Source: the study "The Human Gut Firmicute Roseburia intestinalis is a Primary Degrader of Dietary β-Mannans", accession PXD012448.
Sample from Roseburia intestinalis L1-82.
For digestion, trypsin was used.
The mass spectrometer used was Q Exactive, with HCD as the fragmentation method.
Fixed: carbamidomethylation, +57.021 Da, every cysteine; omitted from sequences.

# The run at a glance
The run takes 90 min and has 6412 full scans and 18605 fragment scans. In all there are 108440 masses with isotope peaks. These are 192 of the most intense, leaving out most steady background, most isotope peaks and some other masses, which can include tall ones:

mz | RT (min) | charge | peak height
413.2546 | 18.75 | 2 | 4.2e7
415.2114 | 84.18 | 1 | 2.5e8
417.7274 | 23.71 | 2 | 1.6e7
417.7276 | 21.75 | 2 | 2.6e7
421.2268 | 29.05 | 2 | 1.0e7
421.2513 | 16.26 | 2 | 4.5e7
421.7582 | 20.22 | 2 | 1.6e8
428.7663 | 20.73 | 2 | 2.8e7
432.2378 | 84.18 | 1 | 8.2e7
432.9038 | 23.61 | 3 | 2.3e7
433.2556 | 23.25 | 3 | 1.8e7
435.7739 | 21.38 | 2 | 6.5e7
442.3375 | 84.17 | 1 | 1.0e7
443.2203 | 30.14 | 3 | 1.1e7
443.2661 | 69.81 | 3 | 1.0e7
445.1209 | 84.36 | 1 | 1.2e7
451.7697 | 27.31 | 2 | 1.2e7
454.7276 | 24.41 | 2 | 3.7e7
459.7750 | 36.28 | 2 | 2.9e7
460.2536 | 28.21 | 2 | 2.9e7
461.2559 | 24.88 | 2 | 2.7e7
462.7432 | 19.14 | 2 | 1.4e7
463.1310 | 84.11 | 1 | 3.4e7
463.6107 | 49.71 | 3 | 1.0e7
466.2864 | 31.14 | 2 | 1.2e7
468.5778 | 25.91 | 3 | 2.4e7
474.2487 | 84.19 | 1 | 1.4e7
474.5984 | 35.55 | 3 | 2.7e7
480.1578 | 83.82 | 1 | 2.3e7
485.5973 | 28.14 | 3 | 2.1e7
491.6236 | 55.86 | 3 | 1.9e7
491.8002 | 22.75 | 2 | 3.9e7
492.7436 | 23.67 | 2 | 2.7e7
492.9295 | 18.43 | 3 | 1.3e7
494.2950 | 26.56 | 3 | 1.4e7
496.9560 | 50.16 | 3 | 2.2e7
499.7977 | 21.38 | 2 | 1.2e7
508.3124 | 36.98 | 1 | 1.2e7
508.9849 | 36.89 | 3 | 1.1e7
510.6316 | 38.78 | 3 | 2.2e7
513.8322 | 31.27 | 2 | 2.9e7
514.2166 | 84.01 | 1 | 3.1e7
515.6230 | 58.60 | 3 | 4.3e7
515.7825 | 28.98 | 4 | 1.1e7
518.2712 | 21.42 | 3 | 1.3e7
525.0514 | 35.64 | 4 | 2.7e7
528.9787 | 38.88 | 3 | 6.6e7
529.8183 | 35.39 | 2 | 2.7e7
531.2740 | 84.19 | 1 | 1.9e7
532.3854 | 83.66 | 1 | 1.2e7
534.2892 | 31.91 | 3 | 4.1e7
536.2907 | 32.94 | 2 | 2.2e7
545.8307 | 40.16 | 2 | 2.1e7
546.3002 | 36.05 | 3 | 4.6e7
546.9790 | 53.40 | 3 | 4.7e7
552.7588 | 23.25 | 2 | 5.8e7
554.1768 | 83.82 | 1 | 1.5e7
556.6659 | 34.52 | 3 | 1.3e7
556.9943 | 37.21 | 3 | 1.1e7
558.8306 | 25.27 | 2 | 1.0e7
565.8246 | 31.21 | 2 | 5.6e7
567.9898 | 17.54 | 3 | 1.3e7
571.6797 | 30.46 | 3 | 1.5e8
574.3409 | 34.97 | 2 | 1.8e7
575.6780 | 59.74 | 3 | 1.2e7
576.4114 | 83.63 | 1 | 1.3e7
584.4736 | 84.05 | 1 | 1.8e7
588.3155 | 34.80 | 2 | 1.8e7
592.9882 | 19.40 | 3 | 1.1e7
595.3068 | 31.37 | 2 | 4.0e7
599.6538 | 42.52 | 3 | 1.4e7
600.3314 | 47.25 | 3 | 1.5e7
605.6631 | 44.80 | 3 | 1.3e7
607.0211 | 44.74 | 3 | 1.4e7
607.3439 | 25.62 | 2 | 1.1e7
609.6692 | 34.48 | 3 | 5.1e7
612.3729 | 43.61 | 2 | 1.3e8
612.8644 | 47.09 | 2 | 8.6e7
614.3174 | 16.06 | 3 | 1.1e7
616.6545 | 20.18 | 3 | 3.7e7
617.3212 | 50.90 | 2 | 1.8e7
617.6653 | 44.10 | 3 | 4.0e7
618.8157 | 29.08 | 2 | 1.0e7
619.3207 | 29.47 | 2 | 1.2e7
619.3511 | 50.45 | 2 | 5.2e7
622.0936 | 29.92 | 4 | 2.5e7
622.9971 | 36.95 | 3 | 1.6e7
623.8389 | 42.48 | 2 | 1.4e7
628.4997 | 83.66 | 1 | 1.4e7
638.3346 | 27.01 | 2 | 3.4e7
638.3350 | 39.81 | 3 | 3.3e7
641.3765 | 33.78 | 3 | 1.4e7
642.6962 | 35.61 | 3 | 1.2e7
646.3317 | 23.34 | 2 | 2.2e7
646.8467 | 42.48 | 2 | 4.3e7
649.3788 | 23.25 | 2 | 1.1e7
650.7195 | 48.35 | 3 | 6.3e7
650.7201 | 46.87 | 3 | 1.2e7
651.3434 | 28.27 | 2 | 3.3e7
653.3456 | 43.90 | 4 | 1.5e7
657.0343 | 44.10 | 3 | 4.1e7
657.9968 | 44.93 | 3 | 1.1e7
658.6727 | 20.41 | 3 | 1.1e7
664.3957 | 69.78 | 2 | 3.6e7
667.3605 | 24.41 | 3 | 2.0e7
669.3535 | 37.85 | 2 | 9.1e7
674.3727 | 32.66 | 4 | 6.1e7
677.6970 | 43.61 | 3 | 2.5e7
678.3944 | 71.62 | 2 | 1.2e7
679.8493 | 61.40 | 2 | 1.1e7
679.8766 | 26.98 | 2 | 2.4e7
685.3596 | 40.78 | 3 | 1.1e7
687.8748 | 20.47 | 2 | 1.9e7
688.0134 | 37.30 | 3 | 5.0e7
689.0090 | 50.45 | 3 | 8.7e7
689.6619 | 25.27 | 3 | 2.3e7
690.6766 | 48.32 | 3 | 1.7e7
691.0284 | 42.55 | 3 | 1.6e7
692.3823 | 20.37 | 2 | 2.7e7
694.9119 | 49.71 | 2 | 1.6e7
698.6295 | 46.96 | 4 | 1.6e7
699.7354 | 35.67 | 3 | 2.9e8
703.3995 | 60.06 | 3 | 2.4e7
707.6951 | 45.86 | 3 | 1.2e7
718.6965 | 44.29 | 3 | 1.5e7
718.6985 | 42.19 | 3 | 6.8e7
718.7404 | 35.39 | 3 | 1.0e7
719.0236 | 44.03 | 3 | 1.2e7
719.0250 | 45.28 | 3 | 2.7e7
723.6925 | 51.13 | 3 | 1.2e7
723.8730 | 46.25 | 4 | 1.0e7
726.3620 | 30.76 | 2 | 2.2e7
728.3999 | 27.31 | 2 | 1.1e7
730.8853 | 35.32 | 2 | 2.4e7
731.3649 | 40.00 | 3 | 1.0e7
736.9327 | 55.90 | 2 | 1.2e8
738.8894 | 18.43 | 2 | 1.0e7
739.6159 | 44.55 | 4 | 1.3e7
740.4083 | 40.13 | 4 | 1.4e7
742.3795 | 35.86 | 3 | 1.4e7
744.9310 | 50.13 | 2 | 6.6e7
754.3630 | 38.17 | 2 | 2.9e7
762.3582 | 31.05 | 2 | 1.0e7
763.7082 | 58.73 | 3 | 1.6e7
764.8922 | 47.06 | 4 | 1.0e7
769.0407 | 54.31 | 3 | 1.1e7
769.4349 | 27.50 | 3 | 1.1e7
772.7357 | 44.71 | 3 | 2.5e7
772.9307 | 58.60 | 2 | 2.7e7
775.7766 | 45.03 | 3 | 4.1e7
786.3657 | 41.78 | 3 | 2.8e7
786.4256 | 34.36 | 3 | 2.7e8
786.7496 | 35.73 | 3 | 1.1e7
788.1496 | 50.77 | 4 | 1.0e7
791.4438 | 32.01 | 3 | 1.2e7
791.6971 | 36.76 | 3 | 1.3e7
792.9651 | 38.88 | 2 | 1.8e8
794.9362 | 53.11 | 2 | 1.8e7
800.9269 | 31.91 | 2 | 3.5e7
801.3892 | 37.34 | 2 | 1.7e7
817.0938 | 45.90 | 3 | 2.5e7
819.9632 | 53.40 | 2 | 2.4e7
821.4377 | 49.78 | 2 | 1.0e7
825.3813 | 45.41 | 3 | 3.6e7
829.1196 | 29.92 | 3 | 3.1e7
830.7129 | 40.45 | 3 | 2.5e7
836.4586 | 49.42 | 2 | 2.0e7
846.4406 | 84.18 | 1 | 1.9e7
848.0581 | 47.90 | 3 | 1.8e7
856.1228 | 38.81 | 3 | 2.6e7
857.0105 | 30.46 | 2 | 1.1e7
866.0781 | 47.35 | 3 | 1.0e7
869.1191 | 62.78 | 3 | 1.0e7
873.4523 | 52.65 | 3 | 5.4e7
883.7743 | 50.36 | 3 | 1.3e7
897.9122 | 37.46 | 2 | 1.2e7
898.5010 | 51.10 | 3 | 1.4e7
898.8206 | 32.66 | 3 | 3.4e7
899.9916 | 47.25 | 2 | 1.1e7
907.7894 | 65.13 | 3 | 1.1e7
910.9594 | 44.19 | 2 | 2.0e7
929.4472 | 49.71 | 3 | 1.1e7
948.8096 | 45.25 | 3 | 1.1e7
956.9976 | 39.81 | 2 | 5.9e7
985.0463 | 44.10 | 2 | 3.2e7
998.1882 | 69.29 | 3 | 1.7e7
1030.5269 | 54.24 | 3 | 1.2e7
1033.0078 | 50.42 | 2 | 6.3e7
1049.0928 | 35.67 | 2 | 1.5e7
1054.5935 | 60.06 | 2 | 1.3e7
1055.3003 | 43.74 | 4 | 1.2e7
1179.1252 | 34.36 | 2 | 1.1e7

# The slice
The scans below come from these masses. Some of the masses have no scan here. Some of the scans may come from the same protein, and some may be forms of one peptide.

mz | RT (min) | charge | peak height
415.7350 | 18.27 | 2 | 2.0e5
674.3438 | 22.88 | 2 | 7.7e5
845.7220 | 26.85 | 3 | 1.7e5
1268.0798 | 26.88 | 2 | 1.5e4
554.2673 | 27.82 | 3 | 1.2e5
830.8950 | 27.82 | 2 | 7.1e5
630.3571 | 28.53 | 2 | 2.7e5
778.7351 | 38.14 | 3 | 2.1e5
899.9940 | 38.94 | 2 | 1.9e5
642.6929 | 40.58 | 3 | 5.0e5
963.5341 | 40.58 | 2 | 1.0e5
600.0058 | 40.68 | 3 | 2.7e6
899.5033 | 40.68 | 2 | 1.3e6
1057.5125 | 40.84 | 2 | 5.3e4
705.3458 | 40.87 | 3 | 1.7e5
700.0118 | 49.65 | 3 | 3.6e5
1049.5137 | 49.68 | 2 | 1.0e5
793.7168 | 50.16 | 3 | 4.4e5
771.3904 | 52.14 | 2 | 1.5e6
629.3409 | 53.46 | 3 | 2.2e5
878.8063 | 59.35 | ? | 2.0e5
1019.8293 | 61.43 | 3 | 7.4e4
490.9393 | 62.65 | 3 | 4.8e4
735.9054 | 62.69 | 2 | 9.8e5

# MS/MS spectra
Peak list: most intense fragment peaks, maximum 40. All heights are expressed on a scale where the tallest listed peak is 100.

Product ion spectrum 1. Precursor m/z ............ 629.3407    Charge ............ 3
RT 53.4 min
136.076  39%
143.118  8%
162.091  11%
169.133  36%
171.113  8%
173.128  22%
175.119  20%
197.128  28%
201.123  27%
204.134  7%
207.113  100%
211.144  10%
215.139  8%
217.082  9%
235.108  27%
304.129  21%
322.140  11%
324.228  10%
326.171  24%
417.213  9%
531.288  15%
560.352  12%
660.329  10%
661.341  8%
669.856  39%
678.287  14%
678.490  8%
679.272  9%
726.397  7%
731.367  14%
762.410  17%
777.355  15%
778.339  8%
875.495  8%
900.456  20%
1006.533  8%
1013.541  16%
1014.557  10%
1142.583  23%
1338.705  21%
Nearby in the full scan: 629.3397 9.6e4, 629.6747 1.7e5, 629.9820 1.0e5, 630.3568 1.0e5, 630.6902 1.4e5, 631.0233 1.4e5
Annotated peaks: 136.076 = imm Y; 169.133 = internal PV-CO; 173.128 = internal SL-CO; 197.128 = internal PV; 201.123 = internal SL; 204.134 = y2; 207.113 = a2; 211.144 = internal LP; 235.108 = b2; 304.129 = b3-H2O; 322.140 = b3; 324.228 = internal LLP; 326.171 = internal PVE; 417.213 = b4-H2O; 661.341 = y11-NH3²⁺; 669.856 = y11²⁺; 726.397 = y12²⁺; 900.456 = y7; 1013.541 = y8; 1142.583 = y9; 1338.705 = y11
ID: SFSLLPVEIFYRETGK (very high, 99%)
Protein: 5'-methylthioadenosine/S-adenosylhomocysteine nucleosidase (mtnN, C7GD56)

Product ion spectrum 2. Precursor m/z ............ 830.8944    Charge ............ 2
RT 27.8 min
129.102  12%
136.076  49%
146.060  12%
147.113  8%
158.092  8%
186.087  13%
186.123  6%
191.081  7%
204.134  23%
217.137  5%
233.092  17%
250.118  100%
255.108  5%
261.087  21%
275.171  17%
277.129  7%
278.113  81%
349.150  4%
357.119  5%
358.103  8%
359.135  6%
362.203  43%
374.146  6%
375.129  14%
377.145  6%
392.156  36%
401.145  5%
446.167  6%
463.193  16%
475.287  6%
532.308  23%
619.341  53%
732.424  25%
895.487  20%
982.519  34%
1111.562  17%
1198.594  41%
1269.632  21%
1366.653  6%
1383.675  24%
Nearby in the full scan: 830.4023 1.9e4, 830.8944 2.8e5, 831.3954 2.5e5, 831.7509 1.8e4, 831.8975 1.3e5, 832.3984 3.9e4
Annotated peaks: 129.102 = y1-H2O; 136.076 = imm Y; 147.113 = y1; 158.092 = internal NA-CO; 186.087 = internal NA; 186.123 = y2-H2O; 204.134 = y2; 250.118 = a2; 261.087 = b2-NH3; 275.171 = y3; 278.113 = b2; 349.150 = internal YNA; 362.203 = y4; 374.146 = b3-H2O; 375.129 = b3-NH3; 392.156 = b3; 446.167 = b4-NH3; 463.193 = b4; 475.287 = y5; 532.308 = y6; 619.341 = y7; 732.424 = y8; 895.487 = y9; 982.519 = y10; 1111.562 = y11; 1198.594 = y12; 1269.632 = y13; 1366.653 = y14-NH3; 1383.675 = y14
ID: NYNASESYISGLSAGK (very high, 99%)
Protein: Fibronectin type III domain protein (RIL182_01851, C7G7M3)

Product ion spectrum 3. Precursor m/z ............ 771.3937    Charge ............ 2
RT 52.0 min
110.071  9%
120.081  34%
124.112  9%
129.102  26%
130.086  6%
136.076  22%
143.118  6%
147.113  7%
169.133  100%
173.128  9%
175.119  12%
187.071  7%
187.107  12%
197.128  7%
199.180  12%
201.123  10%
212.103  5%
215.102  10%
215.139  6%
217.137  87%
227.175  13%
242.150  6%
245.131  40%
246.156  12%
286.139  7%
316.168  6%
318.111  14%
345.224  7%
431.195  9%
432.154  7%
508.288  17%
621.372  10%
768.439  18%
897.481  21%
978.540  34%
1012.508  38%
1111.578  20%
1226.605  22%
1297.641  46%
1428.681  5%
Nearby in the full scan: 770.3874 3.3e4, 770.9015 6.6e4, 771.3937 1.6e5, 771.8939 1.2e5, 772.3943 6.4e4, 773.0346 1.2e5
Annotated peaks: none made
ID: unassigned

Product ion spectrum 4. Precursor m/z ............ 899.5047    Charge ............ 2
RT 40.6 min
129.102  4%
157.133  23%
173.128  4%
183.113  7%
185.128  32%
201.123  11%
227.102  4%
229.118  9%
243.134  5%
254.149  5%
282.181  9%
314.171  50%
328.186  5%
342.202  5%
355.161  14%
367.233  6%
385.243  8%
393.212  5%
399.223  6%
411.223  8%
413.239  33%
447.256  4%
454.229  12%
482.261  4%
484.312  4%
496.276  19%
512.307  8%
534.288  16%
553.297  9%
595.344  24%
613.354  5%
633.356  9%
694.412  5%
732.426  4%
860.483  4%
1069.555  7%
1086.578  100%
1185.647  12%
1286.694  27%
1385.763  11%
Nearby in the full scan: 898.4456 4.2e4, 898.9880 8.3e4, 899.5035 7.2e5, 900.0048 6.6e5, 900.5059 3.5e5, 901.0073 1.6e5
Annotated peaks: 129.102 = y1-H2O; 157.133 = a2; 173.128 = internal VT-CO; 183.113 = internal VT-H2O; 185.128 = b2; 201.123 = internal VT; 227.102 = internal PE; 229.118 = internal EV; 243.134 = internal IE; 314.171 = b3; 328.186 = internal EVV; 342.202 = internal IEV; 355.161 = internal PEQ; 385.243 = a4; 413.239 = b4; 447.256 = y4; 454.229 = internal VPEQ; 484.312 = a5; 512.307 = b5; 534.288 = y5; 553.297 = internal PEQVV; 595.344 = b6-H2O; 613.354 = b6; 633.356 = y6; 694.412 = b7-H2O; 732.426 = y7; 860.483 = y8; 1069.555 = y10-NH3; 1086.578 = y10; 1185.647 = y11; 1286.694 = y12; 1385.763 = y13
ID: AIEVVTVPEQVVSNSVK (very high, 99%)
Protein: Fibronectin type III domain protein (RIL182_01851, C7G7M3)

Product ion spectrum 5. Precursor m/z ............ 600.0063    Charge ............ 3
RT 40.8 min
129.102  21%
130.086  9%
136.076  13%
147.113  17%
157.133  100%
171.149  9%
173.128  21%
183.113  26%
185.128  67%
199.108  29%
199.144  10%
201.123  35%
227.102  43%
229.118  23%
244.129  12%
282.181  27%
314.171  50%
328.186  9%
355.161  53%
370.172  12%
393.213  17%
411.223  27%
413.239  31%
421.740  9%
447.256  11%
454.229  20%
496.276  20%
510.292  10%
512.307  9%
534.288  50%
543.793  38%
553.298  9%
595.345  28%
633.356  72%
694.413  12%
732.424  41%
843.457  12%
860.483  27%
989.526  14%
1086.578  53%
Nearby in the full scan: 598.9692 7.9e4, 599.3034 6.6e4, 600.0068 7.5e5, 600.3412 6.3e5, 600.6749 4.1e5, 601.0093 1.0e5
The same neutral mass as scan 4, in a different charge state and at about the same time. The peaks in common include that scan's b4, b5, y4, y5, y6, y7, y8 and y10.
Annotated peaks: 129.102 = y1-H2O; 130.086 = y1-NH3; 147.113 = y1; 157.133 = a2; 171.149 = internal VV-CO; 173.128 = internal VT-CO; 183.113 = internal VT-H2O; 185.128 = b2; 199.108 = internal PE-CO; 199.144 = internal VV; 201.123 = internal VT; 227.102 = internal PE; 229.118 = internal EV; 314.171 = b3; 328.186 = internal EVV; 355.161 = internal PEQ; 413.239 = b4; 421.740 = y8-H2O²⁺; 447.256 = y4; 454.229 = internal VPEQ; 512.307 = b5; 534.288 = y5; 543.793 = y10²⁺; 553.298 = internal PEQVV; 595.345 = b6-H2O; 633.356 = y6; 694.413 = b7-H2O; 732.424 = y7; 843.457 = y8-NH3; 860.483 = y8; 989.526 = y9; 1086.578 = y10
ID: AIEVVTVPEQVVSNSVK (very high, 99%)
Protein: Fibronectin type III domain protein (RIL182_01851, C7G7M3)

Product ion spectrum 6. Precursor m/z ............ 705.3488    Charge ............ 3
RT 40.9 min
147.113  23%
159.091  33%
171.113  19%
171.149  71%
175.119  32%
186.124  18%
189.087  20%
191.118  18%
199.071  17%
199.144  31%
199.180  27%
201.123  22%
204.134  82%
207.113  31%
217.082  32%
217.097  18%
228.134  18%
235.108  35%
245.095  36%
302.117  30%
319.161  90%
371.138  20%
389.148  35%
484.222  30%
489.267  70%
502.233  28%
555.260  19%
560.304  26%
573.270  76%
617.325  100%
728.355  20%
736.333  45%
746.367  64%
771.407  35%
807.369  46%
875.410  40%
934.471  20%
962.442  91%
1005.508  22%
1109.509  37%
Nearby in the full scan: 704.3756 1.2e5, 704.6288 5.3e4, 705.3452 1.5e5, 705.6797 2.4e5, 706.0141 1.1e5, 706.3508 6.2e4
Annotated peaks: 147.113 = y1; 171.113 = internal GI; 171.149 = a2; 186.124 = y2-H2O; 189.087 = internal SE-CO; 199.071 = internal SE-H2O; 199.144 = b2; 201.123 = internal SI; 204.134 = y2; 207.113 = internal AY-CO; 217.082 = internal SE; 235.108 = internal AY; 245.095 = internal PM(+15.99); 302.117 = internal PM(+15.99)G; 319.161 = y3; 389.148 = internal PM(+15.99)GS; 489.267 = y5; 502.233 = internal PM(+15.99)GSI; 555.260 = y11²⁺; 560.304 = y6; 573.270 = internal PM(+15.99)GSIA; 617.325 = y7; 728.355 = y8-H2O; 746.367 = y8; 771.407 = b8; 875.410 = y9; 934.471 = b9; 962.442 = y10; 1005.508 = b10; 1109.509 = y11
ID: VVPM(+15.99)GSIAYAFSEEGAGIDGK (high, 90%)
Protein: 5'-methylthioadenosine/S-adenosylhomocysteine nucleosidase (mtnN, C7GD56)

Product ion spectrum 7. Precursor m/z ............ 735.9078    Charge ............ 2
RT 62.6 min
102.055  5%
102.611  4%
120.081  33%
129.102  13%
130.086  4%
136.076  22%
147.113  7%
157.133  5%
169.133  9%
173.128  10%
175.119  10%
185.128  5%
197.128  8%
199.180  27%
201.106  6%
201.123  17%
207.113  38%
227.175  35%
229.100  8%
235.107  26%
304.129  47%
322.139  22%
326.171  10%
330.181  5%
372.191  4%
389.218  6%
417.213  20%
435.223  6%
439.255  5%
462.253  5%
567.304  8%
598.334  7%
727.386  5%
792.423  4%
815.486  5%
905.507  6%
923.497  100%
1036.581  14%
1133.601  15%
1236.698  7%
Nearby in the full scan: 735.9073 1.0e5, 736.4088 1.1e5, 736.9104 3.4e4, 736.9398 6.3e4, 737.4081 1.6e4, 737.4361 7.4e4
Compared with scan 1, the neutral mass is about 415.20 Da lighter. The peaks in common include that scan's b2 and b3. Shifted by that mass, divided by the ion's charge: scan 1's y8 to 598.334 (y4 here), y11 to 923.497 (y7 here), y11²⁺ to 462.253 (y7²⁺ here).
Annotated peaks: 102.055 = imm E; 120.081 = imm F; 136.076 = imm Y; 169.133 = internal PV-CO; 173.128 = internal SL-CO; 175.119 = y1; 197.128 = internal PV; 199.180 = internal LL-CO; 201.123 = internal SL; 207.113 = a2; 227.175 = internal LL; 235.107 = b2; 304.129 = b3-H2O; 322.139 = b3; 326.171 = internal PVE; 417.213 = b4-H2O; 435.223 = b4; 439.255 = internal LPVE; 462.253 = y7²⁺; 598.334 = y4; 923.497 = y7; 1036.581 = y8; 1236.698 = y10
ID: SFSLLPVEIFYR (very high, 99%)
Protein: 5'-methylthioadenosine/S-adenosylhomocysteine nucleosidase (mtnN, C7GD56)

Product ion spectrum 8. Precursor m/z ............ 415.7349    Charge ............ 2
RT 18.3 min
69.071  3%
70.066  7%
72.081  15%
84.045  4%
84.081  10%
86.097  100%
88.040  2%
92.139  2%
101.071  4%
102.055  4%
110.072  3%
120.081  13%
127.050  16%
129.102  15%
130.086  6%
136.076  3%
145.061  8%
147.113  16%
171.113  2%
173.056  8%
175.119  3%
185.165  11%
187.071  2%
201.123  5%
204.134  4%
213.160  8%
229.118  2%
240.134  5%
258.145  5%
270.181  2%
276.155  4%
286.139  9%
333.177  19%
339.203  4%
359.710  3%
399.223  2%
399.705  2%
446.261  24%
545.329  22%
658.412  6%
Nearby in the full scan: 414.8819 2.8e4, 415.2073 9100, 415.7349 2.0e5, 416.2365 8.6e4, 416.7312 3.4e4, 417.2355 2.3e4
Annotated peaks: 72.081 = imm V; 84.045 = imm E-H2O; 84.081 = imm K-NH3; 86.097 = imm L/I; 88.040 = imm D; 102.055 = imm E; 129.102 = y1-H2O; 130.086 = y1-NH3; 145.061 = a2; 147.113 = y1; 171.113 = internal LG; 173.056 = b2; 185.165 = internal IV-CO; 187.071 = internal GE; 201.123 = internal DI-CO; 213.160 = internal IV; 229.118 = internal DI; 258.145 = a3; 270.181 = internal VLG; 276.155 = y2; 286.139 = b3; 333.177 = y3; 399.223 = internal VLGE; 446.261 = y4; 545.329 = y5; 658.412 = y6
ID: GDIVLGEK (very high, 99%)
Protein: 5'-methylthioadenosine/S-adenosylhomocysteine nucleosidase (mtnN, C7GD56)

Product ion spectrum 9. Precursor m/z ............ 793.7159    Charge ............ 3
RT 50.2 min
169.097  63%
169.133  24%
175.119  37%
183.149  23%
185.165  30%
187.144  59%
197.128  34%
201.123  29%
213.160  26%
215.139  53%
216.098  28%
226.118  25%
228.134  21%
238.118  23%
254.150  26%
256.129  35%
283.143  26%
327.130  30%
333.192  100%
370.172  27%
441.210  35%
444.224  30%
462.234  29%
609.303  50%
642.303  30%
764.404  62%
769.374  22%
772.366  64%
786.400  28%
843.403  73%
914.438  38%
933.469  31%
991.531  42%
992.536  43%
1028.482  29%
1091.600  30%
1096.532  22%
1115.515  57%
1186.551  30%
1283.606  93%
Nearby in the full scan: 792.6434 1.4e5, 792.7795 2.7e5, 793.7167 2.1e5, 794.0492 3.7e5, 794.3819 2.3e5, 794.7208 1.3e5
Annotated peaks: 169.097 = internal PA; 187.144 = a2; 197.128 = b2-H2O; 215.139 = b2; 216.098 = internal NT; 238.118 = internal PAS-H2O; 254.150 = b3-H2O; 256.129 = internal PAS; 333.192 = y2; 370.172 = internal PASN; 441.210 = internal PASNA; 444.224 = y3-H2O; 462.234 = y3; 609.303 = y4; 642.303 = y11²⁺; 769.374 = b8-NH3; 772.366 = y5; 786.400 = b8; 843.403 = y6; 914.438 = y7; 933.469 = b9; 1028.482 = y8; 1096.532 = b10; 1115.515 = y9; 1186.551 = y10; 1283.606 = y11
ID: ITGVENTAFYPASNAAYFEWK (very high, 99%)
Protein: Fibronectin type III domain protein (RIL182_01851, C7G7M3)

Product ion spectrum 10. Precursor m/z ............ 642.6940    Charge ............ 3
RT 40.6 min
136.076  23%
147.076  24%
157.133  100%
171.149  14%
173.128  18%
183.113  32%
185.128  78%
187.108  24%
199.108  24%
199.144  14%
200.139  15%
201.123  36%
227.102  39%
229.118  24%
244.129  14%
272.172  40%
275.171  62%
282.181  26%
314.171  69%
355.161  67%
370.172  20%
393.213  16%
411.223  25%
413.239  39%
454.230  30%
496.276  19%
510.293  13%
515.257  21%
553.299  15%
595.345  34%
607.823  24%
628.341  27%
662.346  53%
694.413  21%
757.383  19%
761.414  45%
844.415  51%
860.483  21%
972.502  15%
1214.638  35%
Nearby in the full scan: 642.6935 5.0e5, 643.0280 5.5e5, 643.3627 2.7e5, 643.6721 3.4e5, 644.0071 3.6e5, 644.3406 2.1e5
Relative to scan 5, the neutral mass is about 128.06 Da heavier. Shared peaks include scan 5's b2, b3 and b4. Moved by the same mass: scan 5's y1 to 275.171 (y2 here), y5 to 662.346 (y6 here), y6 to 761.414 (y7 here), y7 to 860.483 (y8 here), y10 to 1214.638 (y11 here).
Annotated peaks: 147.076 = y1; 157.133 = a2; 171.149 = internal VV-CO; 173.128 = internal VT-CO; 183.113 = internal VT-H2O; 185.128 = b2; 187.108 = internal VS; 199.108 = internal PE-CO; 199.144 = internal VV; 201.123 = internal VT; 227.102 = internal PE; 229.118 = internal EV; 275.171 = y2; 314.171 = b3; 355.161 = internal PEQ; 413.239 = b4; 454.230 = internal VPEQ; 553.299 = internal PEQVV; 595.345 = b6-H2O; 607.823 = y11²⁺; 662.346 = y6; 694.413 = b7-H2O; 761.414 = y7; 860.483 = y8; 1214.638 = y11
ID: AIEVVTVPEQVVSNSVKQ (very high, 99%)
Protein: Fibronectin type III domain protein (RIL182_01851, C7G7M3)

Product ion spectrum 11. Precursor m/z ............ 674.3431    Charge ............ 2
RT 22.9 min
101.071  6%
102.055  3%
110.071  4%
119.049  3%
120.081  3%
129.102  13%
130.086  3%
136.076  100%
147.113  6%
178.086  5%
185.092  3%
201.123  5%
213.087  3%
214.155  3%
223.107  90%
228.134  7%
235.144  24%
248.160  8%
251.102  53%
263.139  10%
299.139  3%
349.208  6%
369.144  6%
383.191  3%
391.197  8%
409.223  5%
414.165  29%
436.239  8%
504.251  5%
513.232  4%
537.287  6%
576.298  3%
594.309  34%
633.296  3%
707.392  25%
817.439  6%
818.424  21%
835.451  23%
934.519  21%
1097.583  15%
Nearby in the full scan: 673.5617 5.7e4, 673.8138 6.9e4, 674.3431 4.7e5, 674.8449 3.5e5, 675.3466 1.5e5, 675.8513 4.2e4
Annotated peaks: 101.071 = imm Q; 129.102 = y1-H2O; 130.086 = y1-NH3; 136.076 = imm Y; 147.113 = y1; 223.107 = a2; 228.134 = internal VQ; 235.144 = internal YV-CO; 248.160 = y2; 251.102 = b2; 263.139 = internal YV; 349.208 = y3; 391.197 = internal YVQ; 409.223 = y8-H2O²⁺; 414.165 = b3; 436.239 = y4; 513.232 = b4; 537.287 = y5; 576.298 = y6-H2O; 594.309 = y6; 707.392 = y7; 817.439 = y8-H2O; 818.424 = y8-NH3; 835.451 = y8; 934.519 = y9; 1097.583 = y10
ID: SYYVQIGTSTTK (very high, 99%)
Protein: Fibronectin type III domain protein (RIL182_01851, C7G7M3)

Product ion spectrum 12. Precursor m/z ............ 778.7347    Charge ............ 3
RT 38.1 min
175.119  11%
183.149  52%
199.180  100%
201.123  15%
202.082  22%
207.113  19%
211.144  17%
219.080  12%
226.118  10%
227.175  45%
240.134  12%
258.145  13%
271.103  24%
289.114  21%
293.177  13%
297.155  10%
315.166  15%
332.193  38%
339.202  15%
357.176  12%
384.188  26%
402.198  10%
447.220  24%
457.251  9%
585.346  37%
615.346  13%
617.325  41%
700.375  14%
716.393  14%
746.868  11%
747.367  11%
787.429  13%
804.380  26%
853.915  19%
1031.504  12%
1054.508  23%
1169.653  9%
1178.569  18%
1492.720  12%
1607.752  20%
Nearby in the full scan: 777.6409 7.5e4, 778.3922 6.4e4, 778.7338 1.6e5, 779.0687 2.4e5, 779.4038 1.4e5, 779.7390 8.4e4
Annotated peaks: 199.180 = a2; 201.123 = internal LS; 202.082 = internal SN; 227.175 = b2; 258.145 = y2-NH3; 271.103 = internal SNS-H2O; 289.114 = internal SNS; 315.166 = y3-NH3; 332.193 = y3; 357.176 = internal EAVG; 402.198 = internal LSNS; 447.220 = y4; 617.325 = y6; 716.393 = y7; 746.868 = y14²⁺; 747.367 = y14²⁺ isotope; 787.429 = y8; 804.380 = y15²⁺; 853.915 = y16²⁺; 1031.504 = y10; 1054.508 = y20²⁺; 1178.569 = y11; 1492.720 = y14; 1607.752 = y15
ID: ILSNSIVN(+0.98)GEKFDEAVGIDGQK (very high, 99%)
Protein: 5'-methylthioadenosine/S-adenosylhomocysteine nucleosidase (mtnN, C7GD56)

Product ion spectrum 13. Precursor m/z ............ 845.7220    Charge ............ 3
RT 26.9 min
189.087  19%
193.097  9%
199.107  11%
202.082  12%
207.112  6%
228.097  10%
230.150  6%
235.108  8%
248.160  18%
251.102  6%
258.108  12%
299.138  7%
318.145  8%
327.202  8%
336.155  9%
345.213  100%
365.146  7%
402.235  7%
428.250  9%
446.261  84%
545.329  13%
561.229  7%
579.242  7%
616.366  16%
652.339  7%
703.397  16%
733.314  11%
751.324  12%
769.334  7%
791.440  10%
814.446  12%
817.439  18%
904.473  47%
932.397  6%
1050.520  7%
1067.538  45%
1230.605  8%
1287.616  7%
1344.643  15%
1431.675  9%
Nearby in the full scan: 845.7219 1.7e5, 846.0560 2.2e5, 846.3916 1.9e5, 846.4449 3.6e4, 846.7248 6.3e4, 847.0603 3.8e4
Annotated peaks: 189.087 = b2; 199.107 = internal TP; 202.082 = internal SN; 207.112 = internal AY-CO; 230.150 = y2-H2O; 235.108 = internal AY; 248.160 = y2; 251.102 = internal YS; 258.108 = b3-H2O; 318.145 = internal YTA-H2O; 327.202 = y3-H2O; 336.155 = internal YTA; 345.213 = y3; 365.146 = internal YSN; 428.250 = y4-H2O; 446.261 = y4; 545.329 = y5; 579.242 = b6-H2O; 616.366 = y6; 703.397 = y7; 751.324 = b8-H2O; 769.334 = b8; 817.439 = y8; 904.473 = y9; 932.397 = b9; 1067.538 = y10; 1230.605 = y11; 1287.616 = y12; 1344.643 = y13; 1431.675 = y14
ID: TSSTGYTAYATSGGYYSNSAVTPTK (very high, 99%)
Protein: Fibronectin type III domain protein (RIL182_01851, C7G7M3)

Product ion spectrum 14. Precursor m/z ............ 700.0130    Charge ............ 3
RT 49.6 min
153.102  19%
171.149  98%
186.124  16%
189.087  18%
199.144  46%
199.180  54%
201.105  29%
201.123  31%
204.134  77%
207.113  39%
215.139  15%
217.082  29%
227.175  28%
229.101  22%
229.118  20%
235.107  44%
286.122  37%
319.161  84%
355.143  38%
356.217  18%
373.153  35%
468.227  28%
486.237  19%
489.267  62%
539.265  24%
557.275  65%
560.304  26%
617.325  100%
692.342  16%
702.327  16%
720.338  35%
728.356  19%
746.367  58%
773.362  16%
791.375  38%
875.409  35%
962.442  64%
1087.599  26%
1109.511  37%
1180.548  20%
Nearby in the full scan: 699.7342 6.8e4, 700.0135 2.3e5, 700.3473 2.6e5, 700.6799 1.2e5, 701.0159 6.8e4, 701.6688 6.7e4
Against scan 6, the neutral mass is about 16.01 Da lighter. The peaks in common include that scan's y3, y5, y6, y7, y8, y9, y10 and y11.
Annotated peaks: 171.149 = a2; 186.124 = y2-H2O; 189.087 = internal SE-CO; 199.144 = b2; 201.105 = internal PM-CO; 201.123 = internal SI; 204.134 = y2; 207.113 = internal AY-CO; 217.082 = internal SE; 229.101 = internal PM; 229.118 = internal ID; 235.107 = internal AY; 286.122 = internal PMG; 319.161 = y3; 373.153 = internal PMGS; 486.237 = internal PMGSI; 489.267 = y5; 557.275 = internal PMGSIA; 560.304 = y6; 617.325 = y7; 728.356 = y8-H2O; 746.367 = y8; 875.409 = y9; 962.442 = y10; 1109.511 = y11; 1180.548 = y12
ID: VVPMGSIAYAFSEEGAGIDGK (high, 85%); VVPM(+15.99)GAIAYAFSEEGAGIDGK (very low, 15%)
More than one sequence is compatible with the scan.
Protein: 5'-methylthioadenosine/S-adenosylhomocysteine nucleosidase (mtnN, C7GD56)

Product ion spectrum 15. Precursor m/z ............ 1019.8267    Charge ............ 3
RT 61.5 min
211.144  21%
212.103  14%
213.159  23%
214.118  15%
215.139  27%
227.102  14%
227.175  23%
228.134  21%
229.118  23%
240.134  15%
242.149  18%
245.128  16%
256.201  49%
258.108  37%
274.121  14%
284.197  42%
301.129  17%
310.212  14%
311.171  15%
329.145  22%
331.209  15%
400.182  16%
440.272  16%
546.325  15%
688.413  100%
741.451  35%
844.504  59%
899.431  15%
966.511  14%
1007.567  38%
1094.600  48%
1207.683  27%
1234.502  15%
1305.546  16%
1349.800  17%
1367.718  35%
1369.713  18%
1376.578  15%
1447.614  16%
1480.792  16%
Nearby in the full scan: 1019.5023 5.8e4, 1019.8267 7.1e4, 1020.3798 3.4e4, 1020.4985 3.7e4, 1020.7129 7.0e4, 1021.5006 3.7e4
Annotated peaks: 214.118 = internal AAA; 229.118 = internal VE; 242.149 = internal QL; 245.128 = internal PF; 274.121 = internal LC; 301.129 = b2; 331.209 = y3; 688.413 = y6; 844.504 = y8; 1007.567 = y9; 1094.600 = y10; 1207.683 = y11; 1234.502 = b11; 1305.546 = b12; 1367.718 = y12; 1376.578 = b13; 1447.614 = b14; 1480.792 = y13
ID: YHTAVEDMESAAAAQLCLSYGVPFLGVR as its M+2 isotope (moderate, 70%); YHTAVEDMESAAAAQ(+0.98)LCLSYGVPFLGVR as its M+1 isotope (very low, 20%)
The 1 Da shift has two readings: isotope or deamidation.
Protein: 5'-methylthioadenosine/S-adenosylhomocysteine nucleosidase (mtnN, C7GD56)

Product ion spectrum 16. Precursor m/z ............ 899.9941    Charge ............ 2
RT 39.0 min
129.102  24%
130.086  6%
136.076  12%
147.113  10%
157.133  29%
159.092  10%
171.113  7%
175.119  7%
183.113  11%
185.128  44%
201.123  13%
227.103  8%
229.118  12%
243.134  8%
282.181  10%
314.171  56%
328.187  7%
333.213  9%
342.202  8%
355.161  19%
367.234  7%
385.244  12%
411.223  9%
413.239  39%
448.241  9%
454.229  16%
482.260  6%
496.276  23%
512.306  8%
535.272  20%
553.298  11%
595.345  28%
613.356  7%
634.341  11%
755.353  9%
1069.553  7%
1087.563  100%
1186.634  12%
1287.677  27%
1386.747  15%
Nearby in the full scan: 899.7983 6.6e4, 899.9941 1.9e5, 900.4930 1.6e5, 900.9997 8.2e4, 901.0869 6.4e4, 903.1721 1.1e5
Compared with scan 5, the neutral mass is about 0.98 Da heavier. The peaks in common include that scan's b2, b3, b4, b5 and y1. Moved by the same mass: scan 5's y4 to 448.241, y5 to 535.272, y6 to 634.341, y10 to 1087.563.
Annotated peaks: 129.102 = y1-H2O; 130.086 = y1-NH3; 147.113 = y1; 157.133 = a2; 183.113 = internal VT-H2O; 185.128 = b2; 201.123 = internal VT; 227.103 = internal PE; 229.118 = internal EV; 243.134 = internal IE; 314.171 = b3; 328.187 = internal EVV; 333.213 = y3; 342.202 = internal IEV; 355.161 = internal PEQ; 385.244 = a4; 413.239 = b4; 448.241 = y4; 454.229 = internal VPEQ; 512.306 = b5; 535.272 = y5; 553.298 = internal PEQVV; 595.345 = b6-H2O; 613.356 = b6; 634.341 = y6; 1069.553 = y10-H2O; 1087.563 = y10; 1186.634 = y11; 1287.677 = y12; 1386.747 = y13
ID: AIEVVTVPEQVVSN(+0.98)SVK (very high, 99%)
Protein: Fibronectin type III domain protein (RIL182_01851, C7G7M3)

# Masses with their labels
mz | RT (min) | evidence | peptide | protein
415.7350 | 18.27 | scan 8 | GDIVLGEK | mtnN
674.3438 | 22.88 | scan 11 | SYYVQIGTSTTK | Fibronectin type III domain protein (C7G7M3)
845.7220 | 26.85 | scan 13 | TSSTGYTAYATSGGYYSNSAVTPTK | Fibronectin type III domain protein (C7G7M3)
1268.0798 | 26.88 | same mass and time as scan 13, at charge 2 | TSSTGYTAYATSGGYYSNSAVTPTK | Fibronectin type III domain protein (C7G7M3)
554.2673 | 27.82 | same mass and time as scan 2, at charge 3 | NYNASESYISGLSAGK | Fibronectin type III domain protein (C7G7M3)
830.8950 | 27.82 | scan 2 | NYNASESYISGLSAGK | Fibronectin type III domain protein (C7G7M3)
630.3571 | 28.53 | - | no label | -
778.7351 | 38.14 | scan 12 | ILSNSIVN(+0.98)GEKFDEAVGIDGQK | mtnN
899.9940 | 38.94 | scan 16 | AIEVVTVPEQVVSN(+0.98)SVK | Fibronectin type III domain protein (C7G7M3)
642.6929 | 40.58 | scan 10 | AIEVVTVPEQVVSNSVKQ | Fibronectin type III domain protein (C7G7M3)
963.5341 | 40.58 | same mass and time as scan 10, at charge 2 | AIEVVTVPEQVVSNSVKQ | Fibronectin type III domain protein (C7G7M3)
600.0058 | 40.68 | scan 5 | AIEVVTVPEQVVSNSVK | Fibronectin type III domain protein (C7G7M3)
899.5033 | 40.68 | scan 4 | AIEVVTVPEQVVSNSVK | Fibronectin type III domain protein (C7G7M3)
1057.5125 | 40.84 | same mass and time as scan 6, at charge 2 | VVPM(+15.99)GSIAYAFSEEGAGIDGK | mtnN
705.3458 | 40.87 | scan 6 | VVPM(+15.99)GSIAYAFSEEGAGIDGK | mtnN
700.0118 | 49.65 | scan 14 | VVPMGSIAYAFSEEGAGIDGK | mtnN
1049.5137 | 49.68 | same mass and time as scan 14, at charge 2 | VVPMGSIAYAFSEEGAGIDGK | mtnN
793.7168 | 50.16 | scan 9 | ITGVENTAFYPASNAAYFEWK | Fibronectin type III domain protein (C7G7M3)
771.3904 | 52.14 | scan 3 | no label | -
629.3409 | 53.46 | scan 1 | SFSLLPVEIFYRETGK | mtnN
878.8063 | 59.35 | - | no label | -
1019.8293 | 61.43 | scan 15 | YHTAVEDMESAAAAQLCLSYGVPFLGVR as its M+2 isotope (uncertain) | mtnN
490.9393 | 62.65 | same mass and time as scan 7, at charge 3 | SFSLLPVEIFYR | mtnN
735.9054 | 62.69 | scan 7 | SFSLLPVEIFYR | mtnN

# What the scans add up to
- Scans 1, 6, 7, 8, 12, 14 and 15: 6 peptides of 5'-methylthioadenosine/S-adenosylhomocysteine nucleosidase (mtnN, C7GD56). These scans cover residues 98-142 and 193-242 of its 255 residues.
- Scans 2, 4, 5, 9, 10, 11, 13 and 16: 6 peptides of Fibronectin type III domain protein (RIL182_01851, C7G7M3). These scans cover residues 81-108, 121-138 and 203-248 of its 421 residues.